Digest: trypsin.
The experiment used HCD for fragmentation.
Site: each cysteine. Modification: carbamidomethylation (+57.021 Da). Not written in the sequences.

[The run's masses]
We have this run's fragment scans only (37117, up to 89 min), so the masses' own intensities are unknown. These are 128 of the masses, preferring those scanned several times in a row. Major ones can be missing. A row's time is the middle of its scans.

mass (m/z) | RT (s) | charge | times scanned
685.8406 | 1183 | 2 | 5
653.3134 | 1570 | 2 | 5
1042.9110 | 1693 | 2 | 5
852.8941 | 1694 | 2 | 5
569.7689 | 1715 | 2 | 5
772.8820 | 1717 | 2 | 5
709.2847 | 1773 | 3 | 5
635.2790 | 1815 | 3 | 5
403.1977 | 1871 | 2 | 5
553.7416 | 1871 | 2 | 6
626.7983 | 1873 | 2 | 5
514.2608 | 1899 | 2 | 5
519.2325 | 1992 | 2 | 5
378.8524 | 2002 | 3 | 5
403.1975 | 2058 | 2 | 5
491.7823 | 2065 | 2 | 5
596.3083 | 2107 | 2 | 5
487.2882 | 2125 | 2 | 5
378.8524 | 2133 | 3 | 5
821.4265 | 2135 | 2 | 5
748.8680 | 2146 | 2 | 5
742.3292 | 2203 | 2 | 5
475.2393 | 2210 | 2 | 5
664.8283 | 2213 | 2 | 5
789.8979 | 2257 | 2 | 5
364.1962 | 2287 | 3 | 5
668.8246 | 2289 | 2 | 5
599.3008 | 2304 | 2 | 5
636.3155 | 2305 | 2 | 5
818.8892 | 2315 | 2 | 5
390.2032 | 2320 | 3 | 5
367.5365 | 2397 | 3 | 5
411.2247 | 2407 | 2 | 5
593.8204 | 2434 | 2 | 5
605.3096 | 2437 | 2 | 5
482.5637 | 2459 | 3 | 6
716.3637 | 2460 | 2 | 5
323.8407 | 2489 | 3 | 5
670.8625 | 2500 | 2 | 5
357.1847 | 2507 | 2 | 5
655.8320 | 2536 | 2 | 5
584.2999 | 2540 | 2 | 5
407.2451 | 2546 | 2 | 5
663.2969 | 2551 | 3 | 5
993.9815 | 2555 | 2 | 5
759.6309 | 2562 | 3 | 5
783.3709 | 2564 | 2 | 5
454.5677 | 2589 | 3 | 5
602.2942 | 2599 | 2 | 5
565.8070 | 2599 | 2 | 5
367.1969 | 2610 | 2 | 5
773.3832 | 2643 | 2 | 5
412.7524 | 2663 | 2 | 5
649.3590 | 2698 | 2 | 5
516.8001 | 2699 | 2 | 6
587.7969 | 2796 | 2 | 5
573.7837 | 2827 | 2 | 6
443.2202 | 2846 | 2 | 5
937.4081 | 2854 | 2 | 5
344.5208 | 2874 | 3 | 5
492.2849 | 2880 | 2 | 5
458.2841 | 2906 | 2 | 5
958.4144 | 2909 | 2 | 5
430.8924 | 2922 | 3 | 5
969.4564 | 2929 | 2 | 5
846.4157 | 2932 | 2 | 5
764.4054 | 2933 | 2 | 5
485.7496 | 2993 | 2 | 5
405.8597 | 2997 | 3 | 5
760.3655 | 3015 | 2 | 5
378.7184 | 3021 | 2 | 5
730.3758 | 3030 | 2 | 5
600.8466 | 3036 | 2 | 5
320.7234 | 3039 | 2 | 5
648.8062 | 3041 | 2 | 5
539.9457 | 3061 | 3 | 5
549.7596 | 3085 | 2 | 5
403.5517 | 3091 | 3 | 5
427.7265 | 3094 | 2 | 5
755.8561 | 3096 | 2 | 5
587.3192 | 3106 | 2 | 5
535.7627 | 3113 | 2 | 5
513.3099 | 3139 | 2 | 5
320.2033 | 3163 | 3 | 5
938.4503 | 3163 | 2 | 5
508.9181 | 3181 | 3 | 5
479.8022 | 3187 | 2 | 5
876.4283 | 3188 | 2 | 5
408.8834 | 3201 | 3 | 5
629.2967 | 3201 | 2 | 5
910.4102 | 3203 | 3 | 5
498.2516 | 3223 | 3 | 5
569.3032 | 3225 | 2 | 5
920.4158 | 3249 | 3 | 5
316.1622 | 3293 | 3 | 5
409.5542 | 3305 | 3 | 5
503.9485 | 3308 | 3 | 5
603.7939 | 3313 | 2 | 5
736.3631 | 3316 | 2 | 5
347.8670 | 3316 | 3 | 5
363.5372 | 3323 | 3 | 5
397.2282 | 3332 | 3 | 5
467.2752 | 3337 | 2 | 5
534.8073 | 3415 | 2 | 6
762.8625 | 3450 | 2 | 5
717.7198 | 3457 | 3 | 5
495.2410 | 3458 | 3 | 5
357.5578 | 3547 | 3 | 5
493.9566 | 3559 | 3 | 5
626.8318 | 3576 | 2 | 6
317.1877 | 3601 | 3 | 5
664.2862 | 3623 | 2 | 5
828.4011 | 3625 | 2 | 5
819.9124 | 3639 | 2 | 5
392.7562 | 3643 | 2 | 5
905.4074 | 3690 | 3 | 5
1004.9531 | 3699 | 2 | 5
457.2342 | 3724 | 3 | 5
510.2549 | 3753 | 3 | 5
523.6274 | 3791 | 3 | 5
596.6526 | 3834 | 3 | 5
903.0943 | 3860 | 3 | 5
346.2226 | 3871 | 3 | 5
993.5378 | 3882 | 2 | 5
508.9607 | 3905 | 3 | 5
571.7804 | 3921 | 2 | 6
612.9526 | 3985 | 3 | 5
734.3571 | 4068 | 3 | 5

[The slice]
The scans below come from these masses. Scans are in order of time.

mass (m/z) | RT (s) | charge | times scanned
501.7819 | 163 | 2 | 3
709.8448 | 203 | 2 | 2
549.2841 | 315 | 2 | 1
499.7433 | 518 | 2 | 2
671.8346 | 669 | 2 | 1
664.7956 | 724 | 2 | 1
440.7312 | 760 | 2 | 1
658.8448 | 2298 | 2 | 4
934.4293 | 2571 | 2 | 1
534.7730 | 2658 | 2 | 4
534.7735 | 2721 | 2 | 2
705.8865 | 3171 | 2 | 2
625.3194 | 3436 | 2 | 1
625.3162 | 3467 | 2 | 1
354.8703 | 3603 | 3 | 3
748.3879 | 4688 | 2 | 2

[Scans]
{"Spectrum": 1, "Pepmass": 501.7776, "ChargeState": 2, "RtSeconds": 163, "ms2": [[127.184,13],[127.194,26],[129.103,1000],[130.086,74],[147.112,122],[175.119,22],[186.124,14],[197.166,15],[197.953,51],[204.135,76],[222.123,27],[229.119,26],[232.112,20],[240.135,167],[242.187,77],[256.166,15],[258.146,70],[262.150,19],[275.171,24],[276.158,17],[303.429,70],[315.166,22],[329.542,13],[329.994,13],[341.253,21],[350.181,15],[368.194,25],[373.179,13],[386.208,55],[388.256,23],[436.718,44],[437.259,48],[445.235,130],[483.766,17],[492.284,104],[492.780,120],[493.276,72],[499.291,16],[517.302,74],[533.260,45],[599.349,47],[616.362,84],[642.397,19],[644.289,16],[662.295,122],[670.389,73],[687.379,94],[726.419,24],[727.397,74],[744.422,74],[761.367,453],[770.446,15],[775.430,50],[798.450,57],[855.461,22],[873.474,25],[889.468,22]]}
Marked peaks: [(129.10, "y1-H2O"), (130.09, "y1-NH3"), (147.11, "y1"), (242.19, "b2"), (258.15, "y2-H2O"), (276.16, "y2"), (341.25, "b3"), (386.21, "y3-H2O"), (436.72, "y7-NH3++"), (445.24, "y7++"), (492.78, "precursor-H2O++"), (533.26, "y4"), (599.35, "b5"), (644.29, "y5-H2O"), (662.30, "y5"), (727.40, "b6"), (761.37, "y6"), (889.47, "y7")]
Proposed peptide: LKVEEQEK - very likely, 95%

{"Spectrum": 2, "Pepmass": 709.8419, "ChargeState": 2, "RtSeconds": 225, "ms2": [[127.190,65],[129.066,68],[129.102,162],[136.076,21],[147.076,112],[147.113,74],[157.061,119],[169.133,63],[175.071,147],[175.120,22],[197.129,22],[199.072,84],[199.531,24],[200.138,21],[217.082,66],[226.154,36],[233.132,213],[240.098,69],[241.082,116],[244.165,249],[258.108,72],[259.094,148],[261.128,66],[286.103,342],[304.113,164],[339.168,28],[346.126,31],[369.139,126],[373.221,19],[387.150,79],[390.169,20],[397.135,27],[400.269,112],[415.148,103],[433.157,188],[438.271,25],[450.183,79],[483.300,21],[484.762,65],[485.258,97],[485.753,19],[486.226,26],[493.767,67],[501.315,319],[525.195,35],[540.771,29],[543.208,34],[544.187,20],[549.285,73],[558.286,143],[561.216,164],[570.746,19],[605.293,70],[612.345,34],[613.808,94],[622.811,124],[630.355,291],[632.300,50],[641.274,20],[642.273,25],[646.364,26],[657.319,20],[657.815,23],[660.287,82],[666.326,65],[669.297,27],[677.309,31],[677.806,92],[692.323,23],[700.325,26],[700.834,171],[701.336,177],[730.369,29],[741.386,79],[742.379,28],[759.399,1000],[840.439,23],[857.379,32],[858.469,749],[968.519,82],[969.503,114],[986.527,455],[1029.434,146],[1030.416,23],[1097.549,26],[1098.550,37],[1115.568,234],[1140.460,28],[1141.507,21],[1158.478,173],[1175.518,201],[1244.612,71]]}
Marked peaks: [(129.10, "y1-H2O"), (147.08, "a2"), (147.11, "y1"), (157.06, "b2-H2O"), (175.07, "b2"), (199.07, "internal SE-H2O"), (217.08, "internal SE"), (226.15, "y2-H2O"), (240.10, "internal EQ-H2O"), (241.08, "internal EE-H2O"), (244.17, "y2"), (258.11, "internal EQ"), (259.09, "internal EE"), (286.10, "b3-H2O"), (304.11, "b3"), (346.13, "internal SEE"), (369.14, "internal EEQ-H2O"), (387.15, "internal EEQ"), (400.27, "y3"), (415.15, "b4-H2O"), (433.16, "b4"), (483.30, "y4-H2O"), (484.76, "y8-H2O++"), (485.26, "y8-NH3++"), (493.77, "y8++"), (501.32, "y4"), (543.21, "b5-H2O"), (544.19, "b5-NH3"), (549.29, "y9-H2O++"), (558.29, "y9++"), (561.22, "b5"), (612.35, "y5-H2O"), (613.81, "y10-H2O++"), (622.81, "y10++"), (630.36, "y5"), (642.27, "b6-H2O"), (657.32, "y11-H2O++"), (657.82, "y11-NH3++"), (660.29, "b6"), (666.33, "y11++"), (700.83, "precursor-H2O++"), (701.34, "precursor-H2O++ 13C"), (741.39, "y6-H2O"), (742.38, "y6-NH3"), (759.40, "y6"), (858.47, "y7"), (968.52, "y8-H2O"), (969.50, "y8-NH3"), (986.53, "y8"), (1097.55, "y9-H2O"), (1098.55, "y9-NH3"), (1115.57, "y9"), (1175.52, "b10"), (1244.61, "y10")]
Proposed peptide: SSEEQVEETRPK - near certain, 99%

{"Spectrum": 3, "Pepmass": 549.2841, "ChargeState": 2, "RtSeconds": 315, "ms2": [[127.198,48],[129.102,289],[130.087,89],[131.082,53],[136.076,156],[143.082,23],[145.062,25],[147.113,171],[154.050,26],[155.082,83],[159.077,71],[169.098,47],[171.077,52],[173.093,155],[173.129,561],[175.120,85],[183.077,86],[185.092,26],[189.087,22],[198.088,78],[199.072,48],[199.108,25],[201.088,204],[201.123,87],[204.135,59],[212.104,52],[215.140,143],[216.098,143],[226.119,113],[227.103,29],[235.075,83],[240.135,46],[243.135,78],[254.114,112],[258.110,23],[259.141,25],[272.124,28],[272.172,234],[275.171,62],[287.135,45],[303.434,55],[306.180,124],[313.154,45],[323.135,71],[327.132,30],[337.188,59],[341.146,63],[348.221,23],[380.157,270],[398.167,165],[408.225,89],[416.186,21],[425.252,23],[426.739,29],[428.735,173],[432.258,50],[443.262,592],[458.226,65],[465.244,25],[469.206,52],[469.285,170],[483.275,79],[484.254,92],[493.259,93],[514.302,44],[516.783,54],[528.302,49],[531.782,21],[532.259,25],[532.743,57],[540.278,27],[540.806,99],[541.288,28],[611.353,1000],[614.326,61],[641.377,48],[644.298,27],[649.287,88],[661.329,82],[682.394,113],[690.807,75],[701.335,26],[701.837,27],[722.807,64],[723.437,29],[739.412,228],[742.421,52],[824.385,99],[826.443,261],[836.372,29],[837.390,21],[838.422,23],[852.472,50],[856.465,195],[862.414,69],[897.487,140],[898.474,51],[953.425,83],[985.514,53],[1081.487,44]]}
Marked peaks: [(129.10, "y1-H2O"), (130.09, "y1-NH3"), (147.11, "y1"), (173.09, "a2"), (183.08, "b2-H2O"), (198.09, "internal ASG-H2O"), (201.09, "b2"), (204.14, "y2"), (216.10, "internal ASG"), (226.12, "internal GAP"), (240.14, "internal APA"), (254.11, "b3-H2O"), (272.12, "b3"), (275.17, "y3"), (287.14, "internal AASG"), (306.18, "y7++"), (313.15, "internal SGAP"), (337.19, "internal APAP"), (341.15, "b4-H2O"), (398.17, "b5-H2O"), (408.23, "internal PAPAA"), (443.26, "y5"), (465.24, "internal PAPAAG"), (469.21, "b6-H2O"), (514.30, "y6"), (540.28, "precursor-H2O++"), (611.35, "y7"), (682.39, "y8"), (739.41, "y9"), (826.44, "y10"), (897.49, "y11")]
Proposed peptide: EAASGAPAPAAGK - near certain, 99%

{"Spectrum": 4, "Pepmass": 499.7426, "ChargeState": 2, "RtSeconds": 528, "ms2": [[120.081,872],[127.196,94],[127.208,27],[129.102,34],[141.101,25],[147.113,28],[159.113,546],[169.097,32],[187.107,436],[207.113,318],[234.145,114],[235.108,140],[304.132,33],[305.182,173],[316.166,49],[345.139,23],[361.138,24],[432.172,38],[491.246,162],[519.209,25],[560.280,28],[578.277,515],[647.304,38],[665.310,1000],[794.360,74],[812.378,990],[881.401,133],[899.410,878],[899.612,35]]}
Marked peaks: [(120.08, "immonium F"), (129.10, "y1-H2O"), (147.11, "y1"), (159.11, "a2"), (169.10, "b2-H2O"), (187.11, "b2"), (207.11, "internal SF-CO"), (234.15, "y2"), (235.11, "internal SF"), (305.18, "y3"), (316.17, "b3-H2O"), (345.14, "internal SGEA"), (361.14, "internal SSGE"), (491.25, "y5"), (578.28, "y6"), (647.30, "y7-H2O"), (665.31, "y7"), (794.36, "y8-H2O"), (812.38, "y8"), (881.40, "y9-H2O"), (899.41, "y9")]
Proposed peptide: VSFSSGEASK - near certain, 99%

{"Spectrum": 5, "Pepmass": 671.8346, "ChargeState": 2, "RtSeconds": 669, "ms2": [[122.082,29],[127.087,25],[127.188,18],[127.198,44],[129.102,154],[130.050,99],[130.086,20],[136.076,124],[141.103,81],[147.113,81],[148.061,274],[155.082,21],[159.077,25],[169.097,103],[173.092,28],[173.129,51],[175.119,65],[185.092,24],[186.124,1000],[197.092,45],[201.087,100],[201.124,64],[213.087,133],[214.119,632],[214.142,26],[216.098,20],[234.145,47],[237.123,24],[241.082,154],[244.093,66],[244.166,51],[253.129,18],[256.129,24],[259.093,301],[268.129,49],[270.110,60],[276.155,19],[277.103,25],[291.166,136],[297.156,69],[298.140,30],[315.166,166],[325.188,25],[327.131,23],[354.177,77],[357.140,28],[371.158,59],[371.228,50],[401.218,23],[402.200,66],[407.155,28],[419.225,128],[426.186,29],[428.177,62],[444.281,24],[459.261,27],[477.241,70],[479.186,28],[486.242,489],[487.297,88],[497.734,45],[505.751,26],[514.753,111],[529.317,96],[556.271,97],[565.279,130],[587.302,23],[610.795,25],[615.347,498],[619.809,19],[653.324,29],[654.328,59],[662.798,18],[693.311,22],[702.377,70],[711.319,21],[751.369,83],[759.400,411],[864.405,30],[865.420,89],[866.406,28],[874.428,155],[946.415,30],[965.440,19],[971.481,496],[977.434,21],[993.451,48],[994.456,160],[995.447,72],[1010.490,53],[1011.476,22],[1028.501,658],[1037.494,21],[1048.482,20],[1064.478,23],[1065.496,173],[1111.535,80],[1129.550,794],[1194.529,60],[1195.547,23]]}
Marked peaks: [(127.09, "internal GP-CO"), (129.10, "y1-H2O"), (130.09, "y1-NH3"), (147.11, "y1"), (155.08, "internal GP"), (159.08, "internal TG"), (173.13, "internal VT-CO"), (185.09, "internal SP"), (186.12, "a2"), (197.09, "b2-NH3"), (201.12, "internal VT"), (213.09, "internal PD"), (214.12, "b2"), (234.15, "y2"), (256.13, "internal TGP"), (270.11, "internal GPD"), (291.17, "y3"), (297.16, "b3-H2O"), (298.14, "b3-NH3"), (315.17, "b3"), (325.19, "internal PVQ"), (327.13, "internal GPDG"), (354.18, "b4-H2O"), (357.14, "internal PDGS"), (371.16, "internal TGPD"), (401.22, "y4-H2O"), (402.20, "y4-NH3"), (419.23, "y4"), (477.24, "y10-H2O++"), (486.24, "y10++"), (505.75, "y11-H2O++"), (514.75, "y11++"), (556.27, "y12-H2O++"), (565.28, "y12++"), (615.35, "y6"), (702.38, "y7"), (759.40, "y8"), (874.43, "y9"), (971.48, "y10"), (1010.49, "y11-H2O"), (1011.48, "y11-NH3"), (1028.50, "y11"), (1111.54, "y12-H2O"), (1129.55, "y12")]
Proposed peptide: NVTGPDGSPVQGSK - near certain, 99%

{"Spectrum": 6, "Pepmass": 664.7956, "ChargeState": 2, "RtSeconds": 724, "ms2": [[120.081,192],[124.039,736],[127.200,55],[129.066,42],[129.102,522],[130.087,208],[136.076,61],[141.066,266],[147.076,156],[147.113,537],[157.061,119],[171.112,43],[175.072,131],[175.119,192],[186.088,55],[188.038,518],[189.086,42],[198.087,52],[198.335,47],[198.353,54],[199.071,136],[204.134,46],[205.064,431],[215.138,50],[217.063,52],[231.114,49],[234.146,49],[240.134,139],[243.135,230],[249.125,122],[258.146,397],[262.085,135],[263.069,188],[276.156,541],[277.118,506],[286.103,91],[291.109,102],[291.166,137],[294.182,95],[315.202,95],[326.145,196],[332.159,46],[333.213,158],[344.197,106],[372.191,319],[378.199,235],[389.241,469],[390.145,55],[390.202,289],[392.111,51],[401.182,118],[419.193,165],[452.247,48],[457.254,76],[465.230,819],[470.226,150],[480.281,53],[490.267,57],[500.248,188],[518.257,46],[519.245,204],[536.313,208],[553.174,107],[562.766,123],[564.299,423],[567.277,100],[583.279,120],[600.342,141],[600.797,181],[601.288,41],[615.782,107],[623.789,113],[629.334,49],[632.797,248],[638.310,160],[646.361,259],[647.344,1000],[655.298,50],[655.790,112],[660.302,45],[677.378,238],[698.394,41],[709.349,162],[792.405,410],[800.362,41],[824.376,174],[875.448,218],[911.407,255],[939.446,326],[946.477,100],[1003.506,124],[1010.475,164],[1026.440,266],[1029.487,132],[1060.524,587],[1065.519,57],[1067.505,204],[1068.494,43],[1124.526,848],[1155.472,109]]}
Marked peaks: [(129.10, "y1-H2O"), (130.09, "y1-NH3"), (141.07, "b2-CH4SO"), (147.11, "y1"), (186.09, "internal GGA"), (198.09, "b3-CH4SO"), (205.06, "b2"), (234.15, "y2"), (262.09, "b3"), (291.17, "y3"), (326.15, "b5-CH4SO"), (378.20, "y4"), (390.15, "b5"), (465.23, "y5"), (470.23, "y9++"), (562.77, "y12++"), (564.30, "y6"), (632.80, "precursor-CH4SO++"), (655.79, "precursor-H2O++"), (677.38, "y7"), (792.41, "y8"), (800.36, "b9-CH4SO"), (875.45, "y9-CH4SO"), (939.45, "y9"), (946.48, "y10-CH4SO"), (1003.51, "y11-CH4SO"), (1010.48, "y10"), (1060.52, "y12-CH4SO"), (1067.51, "y11"), (1124.53, "y12")]
Proposed peptide: GM(ox)GGAM(ox)DLVSSGSK - near certain, 99%

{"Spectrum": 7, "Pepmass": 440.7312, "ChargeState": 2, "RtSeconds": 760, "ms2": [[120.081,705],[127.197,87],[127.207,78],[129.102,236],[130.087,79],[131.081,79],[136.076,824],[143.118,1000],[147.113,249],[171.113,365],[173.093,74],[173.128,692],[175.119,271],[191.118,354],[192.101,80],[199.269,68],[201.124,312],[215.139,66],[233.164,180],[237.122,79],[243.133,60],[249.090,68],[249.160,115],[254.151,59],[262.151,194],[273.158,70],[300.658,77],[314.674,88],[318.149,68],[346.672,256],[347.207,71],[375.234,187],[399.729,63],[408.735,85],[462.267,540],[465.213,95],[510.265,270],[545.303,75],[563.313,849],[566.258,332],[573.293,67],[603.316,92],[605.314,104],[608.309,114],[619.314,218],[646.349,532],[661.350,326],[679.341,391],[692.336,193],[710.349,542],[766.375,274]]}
Marked peaks: [(143.12, "a2"), (171.11, "b2"), (175.12, "y1"), (254.15, "b3-CH4SO"), (262.15, "y2"), (273.16, "y5-H2O++"), (318.15, "b3"), (346.67, "y6-H2O++"), (375.23, "y3"), (408.74, "precursor-CH4SO++"), (462.27, "y4"), (545.30, "y5-H2O"), (563.31, "y5"), (619.31, "b6"), (646.35, "y6-CH4SO"), (692.34, "y6-H2O"), (710.35, "y6")]
Proposed peptide: GLM(ox)TSLSR - near certain, 99%

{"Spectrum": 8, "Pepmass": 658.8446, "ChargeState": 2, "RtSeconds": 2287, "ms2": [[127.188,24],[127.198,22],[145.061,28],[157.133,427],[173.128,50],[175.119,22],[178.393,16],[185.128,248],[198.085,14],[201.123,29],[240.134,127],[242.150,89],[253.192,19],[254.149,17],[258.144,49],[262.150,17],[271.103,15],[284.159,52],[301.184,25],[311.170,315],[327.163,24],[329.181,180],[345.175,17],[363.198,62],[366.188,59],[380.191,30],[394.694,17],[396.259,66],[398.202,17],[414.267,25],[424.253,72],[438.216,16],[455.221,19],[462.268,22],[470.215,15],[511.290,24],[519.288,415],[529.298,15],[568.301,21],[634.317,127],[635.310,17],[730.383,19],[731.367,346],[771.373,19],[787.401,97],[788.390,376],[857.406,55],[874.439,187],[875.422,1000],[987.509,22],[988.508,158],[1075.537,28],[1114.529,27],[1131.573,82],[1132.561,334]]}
Marked peaks: none made
Proposed peptide: none found

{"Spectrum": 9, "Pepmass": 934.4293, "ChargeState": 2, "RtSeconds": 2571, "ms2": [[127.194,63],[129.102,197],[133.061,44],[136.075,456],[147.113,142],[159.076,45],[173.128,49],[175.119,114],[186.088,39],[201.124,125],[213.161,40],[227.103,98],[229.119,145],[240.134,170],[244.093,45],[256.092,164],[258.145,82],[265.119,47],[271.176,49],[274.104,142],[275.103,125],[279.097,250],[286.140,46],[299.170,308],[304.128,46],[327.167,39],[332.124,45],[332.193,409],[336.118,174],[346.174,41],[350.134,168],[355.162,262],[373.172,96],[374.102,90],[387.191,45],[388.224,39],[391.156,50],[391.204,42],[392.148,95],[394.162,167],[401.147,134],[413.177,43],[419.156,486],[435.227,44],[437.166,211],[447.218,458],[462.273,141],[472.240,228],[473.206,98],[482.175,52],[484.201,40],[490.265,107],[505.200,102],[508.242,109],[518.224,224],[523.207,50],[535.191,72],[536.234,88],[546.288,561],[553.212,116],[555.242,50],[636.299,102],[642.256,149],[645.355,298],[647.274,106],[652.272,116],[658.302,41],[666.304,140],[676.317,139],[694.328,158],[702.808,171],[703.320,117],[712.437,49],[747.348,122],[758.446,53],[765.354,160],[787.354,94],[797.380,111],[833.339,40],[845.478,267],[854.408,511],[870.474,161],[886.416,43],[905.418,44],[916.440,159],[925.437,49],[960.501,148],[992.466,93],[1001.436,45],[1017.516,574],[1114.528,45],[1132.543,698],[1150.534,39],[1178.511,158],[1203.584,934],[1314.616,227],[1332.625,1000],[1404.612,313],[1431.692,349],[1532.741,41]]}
Marked peaks: [(129.10, "y1-H2O"), (136.08, "immonium Y"), (147.11, "y1"), (159.08, "internal GT"), (173.13, "internal TV-CO"), (186.09, "internal GQ"), (201.12, "internal TV"), (213.16, "internal LV"), (229.12, "internal VE"), (244.09, "internal ADG"), (256.09, "internal DGT-H2O"), (258.15, "y2-NH3"), (274.10, "internal DGT"), (279.10, "b2"), (332.19, "y3"), (336.12, "b3"), (373.17, "internal DGTV"), (419.16, "b4-H2O"), (437.17, "b4"), (447.22, "y4"), (472.24, "y9-NH3++"), (508.24, "a5"), (518.22, "b5-H2O"), (536.23, "b5"), (546.29, "y5"), (645.36, "y6"), (658.30, "y13-NH3++"), (758.45, "y7"), (845.48, "y8"), (960.50, "y9"), (1017.52, "y10"), (1114.53, "y11-H2O"), (1132.54, "y11"), (1203.58, "y12"), (1314.62, "y13-H2O"), (1332.63, "y13"), (1431.69, "y14"), (1532.74, "y15")]
Proposed peptide: YDGTVEADGDSLVVDGQK - near certain, 99%

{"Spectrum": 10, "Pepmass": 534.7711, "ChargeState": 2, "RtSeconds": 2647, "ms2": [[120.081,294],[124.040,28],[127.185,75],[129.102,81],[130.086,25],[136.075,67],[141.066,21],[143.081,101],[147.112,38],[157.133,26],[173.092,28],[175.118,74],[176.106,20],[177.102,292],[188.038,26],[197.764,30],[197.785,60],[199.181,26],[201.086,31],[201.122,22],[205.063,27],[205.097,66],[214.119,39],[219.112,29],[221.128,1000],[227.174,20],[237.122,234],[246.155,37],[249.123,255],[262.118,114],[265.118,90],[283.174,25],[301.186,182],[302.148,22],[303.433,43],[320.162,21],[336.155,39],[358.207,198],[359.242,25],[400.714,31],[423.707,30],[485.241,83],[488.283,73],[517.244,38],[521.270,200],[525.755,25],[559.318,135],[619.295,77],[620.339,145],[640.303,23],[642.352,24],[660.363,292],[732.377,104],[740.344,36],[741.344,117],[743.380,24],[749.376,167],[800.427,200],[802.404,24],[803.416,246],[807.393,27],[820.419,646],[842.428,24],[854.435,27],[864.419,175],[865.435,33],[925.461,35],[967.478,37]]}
Marked peaks: [(120.08, "immonium F"), (129.10, "y1-H2O"), (130.09, "y1-NH3"), (136.08, "immonium Y"), (147.11, "y1"), (173.09, "internal AE-CO"), (201.09, "internal AE"), (219.11, "internal FA"), (221.13, "a2"), (249.12, "b2"), (283.17, "y3-H2O"), (301.19, "y3"), (302.15, "b3-H2O"), (320.16, "b3"), (358.21, "y4"), (521.27, "y5"), (620.34, "y6"), (749.38, "y7"), (802.40, "y8-H2O"), (820.42, "y8"), (967.48, "y9")]
Proposed peptide: TFAEVYGPGK - near certain, 99%

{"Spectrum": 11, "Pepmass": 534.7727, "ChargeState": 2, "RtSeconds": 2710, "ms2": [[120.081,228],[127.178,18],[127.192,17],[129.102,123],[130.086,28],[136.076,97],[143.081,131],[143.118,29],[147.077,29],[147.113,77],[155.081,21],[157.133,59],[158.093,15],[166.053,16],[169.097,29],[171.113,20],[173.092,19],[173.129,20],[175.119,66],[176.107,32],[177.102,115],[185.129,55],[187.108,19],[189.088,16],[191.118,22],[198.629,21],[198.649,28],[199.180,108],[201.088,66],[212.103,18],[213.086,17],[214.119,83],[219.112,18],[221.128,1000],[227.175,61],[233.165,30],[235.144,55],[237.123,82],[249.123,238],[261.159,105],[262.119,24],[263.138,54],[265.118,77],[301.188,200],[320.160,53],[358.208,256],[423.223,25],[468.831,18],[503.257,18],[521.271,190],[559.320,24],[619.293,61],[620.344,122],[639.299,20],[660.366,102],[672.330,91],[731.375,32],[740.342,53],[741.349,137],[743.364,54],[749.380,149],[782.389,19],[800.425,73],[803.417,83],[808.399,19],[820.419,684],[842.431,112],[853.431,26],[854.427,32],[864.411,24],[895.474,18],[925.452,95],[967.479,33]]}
The same precursor as scan 10. Shared peaks include that scan's y1, y3, y4, y5, y6, y7, y8 and y9.
Marked peaks: [(120.08, "immonium F"), (129.10, "y1-H2O"), (130.09, "y1-NH3"), (136.08, "immonium Y"), (147.11, "y1"), (155.08, "internal GP"), (173.09, "internal AE-CO"), (187.11, "y2-NH3"), (191.12, "internal FA-CO"), (201.09, "internal AE"), (212.10, "internal GPG"), (219.11, "internal FA"), (221.13, "a2"), (235.14, "internal VY-CO"), (249.12, "b2"), (263.14, "internal VY"), (301.19, "y3"), (320.16, "b3"), (358.21, "y4"), (521.27, "y5"), (620.34, "y6"), (731.38, "y7-H2O"), (749.38, "y7"), (820.42, "y8"), (967.48, "y9")]
Proposed peptide: TFAEVYGPGK - near certain, 99%

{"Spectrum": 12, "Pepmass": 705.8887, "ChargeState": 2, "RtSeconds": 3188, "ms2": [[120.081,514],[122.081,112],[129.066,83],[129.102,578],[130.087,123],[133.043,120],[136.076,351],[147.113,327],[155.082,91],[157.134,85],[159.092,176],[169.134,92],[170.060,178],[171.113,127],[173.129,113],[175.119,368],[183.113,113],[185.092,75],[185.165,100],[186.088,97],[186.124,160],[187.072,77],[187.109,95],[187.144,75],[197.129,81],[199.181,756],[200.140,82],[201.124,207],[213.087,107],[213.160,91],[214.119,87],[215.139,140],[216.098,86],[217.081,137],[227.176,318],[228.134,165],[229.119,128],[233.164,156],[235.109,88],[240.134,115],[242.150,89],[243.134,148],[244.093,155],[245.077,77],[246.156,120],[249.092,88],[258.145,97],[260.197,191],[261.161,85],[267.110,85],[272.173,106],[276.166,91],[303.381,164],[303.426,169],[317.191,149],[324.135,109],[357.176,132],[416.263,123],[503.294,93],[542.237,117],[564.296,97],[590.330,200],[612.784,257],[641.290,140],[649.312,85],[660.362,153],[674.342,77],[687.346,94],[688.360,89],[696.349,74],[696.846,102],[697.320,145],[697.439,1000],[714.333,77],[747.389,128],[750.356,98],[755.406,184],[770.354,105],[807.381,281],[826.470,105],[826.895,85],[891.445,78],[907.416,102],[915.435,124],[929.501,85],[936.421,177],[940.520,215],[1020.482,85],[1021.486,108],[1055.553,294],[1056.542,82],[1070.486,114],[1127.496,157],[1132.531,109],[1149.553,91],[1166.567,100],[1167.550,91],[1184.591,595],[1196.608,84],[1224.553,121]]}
Marked peaks: [(175.12, "y1"), (199.18, "a2"), (227.18, "b2"), (242.15, "internal VAA"), (246.16, "y2"), (317.19, "y3"), (416.26, "y4"), (697.44, "y7"), (714.33, "b6"), (826.47, "y8"), (940.52, "y9"), (1055.55, "y10"), (1166.57, "y11-H2O"), (1167.55, "y11-NH3"), (1184.59, "y11")]
Proposed peptide: LIEDNEPALVAAR - very likely, 90%

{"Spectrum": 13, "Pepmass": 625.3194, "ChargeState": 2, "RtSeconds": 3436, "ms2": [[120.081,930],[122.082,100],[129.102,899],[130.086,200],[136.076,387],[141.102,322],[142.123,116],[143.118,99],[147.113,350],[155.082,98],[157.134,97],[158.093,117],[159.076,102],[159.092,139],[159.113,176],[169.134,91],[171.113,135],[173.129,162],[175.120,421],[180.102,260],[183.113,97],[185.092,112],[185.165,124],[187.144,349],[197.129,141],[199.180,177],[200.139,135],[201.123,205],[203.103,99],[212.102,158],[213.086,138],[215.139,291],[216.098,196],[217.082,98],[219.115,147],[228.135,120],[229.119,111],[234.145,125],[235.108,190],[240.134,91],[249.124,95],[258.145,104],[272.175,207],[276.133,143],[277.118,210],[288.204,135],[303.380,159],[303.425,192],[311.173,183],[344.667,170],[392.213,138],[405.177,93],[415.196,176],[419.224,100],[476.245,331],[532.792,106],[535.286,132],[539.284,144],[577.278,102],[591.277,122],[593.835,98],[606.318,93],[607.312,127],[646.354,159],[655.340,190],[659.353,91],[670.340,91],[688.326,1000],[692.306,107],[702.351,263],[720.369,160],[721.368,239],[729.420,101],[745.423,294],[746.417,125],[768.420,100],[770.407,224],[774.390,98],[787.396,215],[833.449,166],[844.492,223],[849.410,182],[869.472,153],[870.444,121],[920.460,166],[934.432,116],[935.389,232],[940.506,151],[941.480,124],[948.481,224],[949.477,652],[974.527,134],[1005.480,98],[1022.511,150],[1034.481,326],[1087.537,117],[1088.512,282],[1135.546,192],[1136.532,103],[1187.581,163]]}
Marked peaks: [(120.08, "immonium F"), (129.10, "y1-H2O"), (130.09, "y1-NH3"), (136.08, "immonium Y"), (147.11, "y1"), (187.14, "a2"), (197.13, "b2-H2O"), (215.14, "b2"), (234.15, "y2"), (311.17, "b3-H2O"), (392.21, "y4"), (539.28, "y5"), (702.35, "y6"), (849.41, "y7"), (920.46, "y8"), (1034.48, "y9"), (1135.55, "y10")]
Proposed peptide: ITNAFYFTGSK isolated at M+1 - near certain, 99%

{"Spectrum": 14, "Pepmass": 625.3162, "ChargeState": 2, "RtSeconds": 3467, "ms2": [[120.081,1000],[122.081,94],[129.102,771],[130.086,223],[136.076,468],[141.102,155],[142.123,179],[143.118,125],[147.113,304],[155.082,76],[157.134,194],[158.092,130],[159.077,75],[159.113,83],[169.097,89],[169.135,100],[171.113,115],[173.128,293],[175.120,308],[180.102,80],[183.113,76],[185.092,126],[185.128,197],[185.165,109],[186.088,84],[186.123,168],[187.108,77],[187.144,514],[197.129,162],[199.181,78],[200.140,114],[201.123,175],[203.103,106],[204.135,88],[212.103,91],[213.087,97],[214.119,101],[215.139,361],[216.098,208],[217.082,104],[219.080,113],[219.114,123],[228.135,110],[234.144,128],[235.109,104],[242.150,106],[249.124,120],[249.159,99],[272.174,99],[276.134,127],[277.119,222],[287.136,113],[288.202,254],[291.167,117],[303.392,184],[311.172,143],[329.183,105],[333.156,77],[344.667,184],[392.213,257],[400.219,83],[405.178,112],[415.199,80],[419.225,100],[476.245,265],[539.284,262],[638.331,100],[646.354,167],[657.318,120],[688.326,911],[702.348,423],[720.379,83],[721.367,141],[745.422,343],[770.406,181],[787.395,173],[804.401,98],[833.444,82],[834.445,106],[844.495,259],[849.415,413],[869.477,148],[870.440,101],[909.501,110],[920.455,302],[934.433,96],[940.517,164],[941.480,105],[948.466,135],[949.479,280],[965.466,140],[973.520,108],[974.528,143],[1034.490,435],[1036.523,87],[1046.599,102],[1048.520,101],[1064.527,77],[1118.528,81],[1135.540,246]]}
Marked peaks: [(120.08, "immonium F"), (129.10, "y1-H2O"), (130.09, "y1-NH3"), (136.08, "immonium Y"), (147.11, "y1"), (187.14, "a2"), (197.13, "b2-H2O"), (215.14, "b2"), (234.14, "y2"), (287.14, "internal TNA"), (291.17, "y3"), (311.17, "b3-H2O"), (329.18, "b3"), (333.16, "internal NAF"), (392.21, "y4"), (400.22, "b4"), (539.28, "y5"), (702.35, "y6"), (849.42, "y7"), (920.46, "y8"), (1034.49, "y9"), (1118.53, "y10-NH3"), (1135.54, "y10")]
Proposed peptide: ITNAFYFTGSK isolated at M+1 - near certain, 99%

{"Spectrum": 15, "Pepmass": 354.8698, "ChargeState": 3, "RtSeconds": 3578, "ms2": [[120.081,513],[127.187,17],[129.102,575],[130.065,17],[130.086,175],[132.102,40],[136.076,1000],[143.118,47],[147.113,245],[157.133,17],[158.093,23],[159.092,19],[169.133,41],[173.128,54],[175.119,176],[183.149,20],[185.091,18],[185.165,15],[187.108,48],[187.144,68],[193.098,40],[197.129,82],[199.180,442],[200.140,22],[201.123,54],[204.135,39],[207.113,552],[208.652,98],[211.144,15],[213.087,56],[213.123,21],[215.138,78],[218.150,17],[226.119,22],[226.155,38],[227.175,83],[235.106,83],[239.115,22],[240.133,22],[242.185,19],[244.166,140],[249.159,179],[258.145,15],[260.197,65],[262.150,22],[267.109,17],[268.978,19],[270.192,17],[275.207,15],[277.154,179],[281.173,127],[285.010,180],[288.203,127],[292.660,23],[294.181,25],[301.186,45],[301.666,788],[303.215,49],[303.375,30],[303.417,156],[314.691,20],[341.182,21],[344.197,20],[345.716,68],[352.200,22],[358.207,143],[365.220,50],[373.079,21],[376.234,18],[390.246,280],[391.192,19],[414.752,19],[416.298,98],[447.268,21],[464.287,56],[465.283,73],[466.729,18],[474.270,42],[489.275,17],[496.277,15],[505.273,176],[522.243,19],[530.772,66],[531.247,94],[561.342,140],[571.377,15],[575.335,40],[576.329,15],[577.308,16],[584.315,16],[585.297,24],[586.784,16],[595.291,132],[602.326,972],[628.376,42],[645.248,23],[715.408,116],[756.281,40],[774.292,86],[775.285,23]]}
Marked peaks: [(136.08, "immonium Y"), (158.09, "y1-NH3"), (175.12, "y1"), (183.15, "internal LP-CO"), (185.09, "internal PD-CO"), (199.18, "internal LL-CO"), (207.11, "a2"), (211.14, "internal LP"), (213.09, "internal PD"), (227.18, "internal LL"), (235.11, "b2"), (249.16, "internal YL-CO"), (262.15, "y2"), (277.15, "internal YL"), (292.66, "y5-H2O++"), (301.67, "y5++"), (341.18, "internal PDK"), (358.21, "y6++"), (390.25, "y3"), (414.75, "y7++"), (496.28, "y8++"), (505.27, "y4"), (584.32, "y5-H2O"), (585.30, "y5-NH3"), (602.33, "y5"), (715.41, "y6")]
Proposed peptide: AYLLPDKSR - near certain, 99%

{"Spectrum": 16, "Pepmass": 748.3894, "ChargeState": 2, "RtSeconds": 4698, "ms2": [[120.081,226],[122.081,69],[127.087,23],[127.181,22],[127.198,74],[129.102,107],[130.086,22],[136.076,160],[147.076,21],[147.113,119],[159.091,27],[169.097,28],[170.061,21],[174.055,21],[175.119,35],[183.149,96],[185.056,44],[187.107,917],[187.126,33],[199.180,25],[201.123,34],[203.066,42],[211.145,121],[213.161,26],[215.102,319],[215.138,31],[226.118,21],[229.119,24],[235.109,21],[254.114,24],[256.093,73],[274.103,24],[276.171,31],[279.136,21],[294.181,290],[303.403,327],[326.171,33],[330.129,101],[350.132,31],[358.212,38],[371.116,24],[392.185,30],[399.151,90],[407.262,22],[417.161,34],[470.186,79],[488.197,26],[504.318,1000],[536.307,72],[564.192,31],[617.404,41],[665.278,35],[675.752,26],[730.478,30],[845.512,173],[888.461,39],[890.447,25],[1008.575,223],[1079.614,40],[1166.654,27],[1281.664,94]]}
Marked peaks: [(120.08, "immonium F"), (129.10, "y1-H2O"), (130.09, "y1-NH3"), (136.08, "immonium Y"), (147.11, "y1"), (183.15, "internal IP-CO"), (185.06, "internal DS-H2O"), (187.11, "a2"), (201.12, "internal DL-CO"), (203.07, "internal DS"), (211.15, "internal IP"), (215.10, "b2"), (229.12, "internal DL"), (235.11, "internal AY"), (256.09, "internal DSA-H2O"), (274.10, "internal DSA"), (276.17, "y2-H2O"), (294.18, "y2"), (330.13, "b3"), (350.13, "internal AYD"), (358.21, "internal PIF"), (399.15, "b4-H2O"), (407.26, "y3"), (417.16, "b4"), (470.19, "b5-H2O"), (488.20, "b5"), (504.32, "y4"), (617.40, "y5"), (730.48, "y6"), (845.51, "y7"), (1008.58, "y8"), (1079.61, "y9"), (1166.65, "y10"), (1281.66, "y11")]
Proposed peptide: DVDSAYDLIPIFK - near certain, 99%

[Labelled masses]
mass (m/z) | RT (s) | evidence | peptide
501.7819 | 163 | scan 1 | LKVEEQEK
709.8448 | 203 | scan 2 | SSEEQVEETRPK
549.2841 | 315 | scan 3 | EAASGAPAPAAGK
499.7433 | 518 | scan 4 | VSFSSGEASK
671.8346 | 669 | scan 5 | NVTGPDGSPVQGSK
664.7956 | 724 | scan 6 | GM(ox)GGAM(ox)DLVSSGSK
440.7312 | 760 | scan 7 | GLM(ox)TSLSR
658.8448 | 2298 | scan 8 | unlabelled
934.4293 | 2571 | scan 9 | YDGTVEADGDSLVVDGQK
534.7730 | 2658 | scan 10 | TFAEVYGPGK
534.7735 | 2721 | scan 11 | TFAEVYGPGK
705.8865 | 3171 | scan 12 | LIEDNEPALVAAR
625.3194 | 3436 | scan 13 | ITNAFYFTGSK isolated at M+1
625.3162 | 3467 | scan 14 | ITNAFYFTGSK isolated at M+1
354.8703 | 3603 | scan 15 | AYLLPDKSR
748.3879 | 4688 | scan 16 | DVDSAYDLIPIFK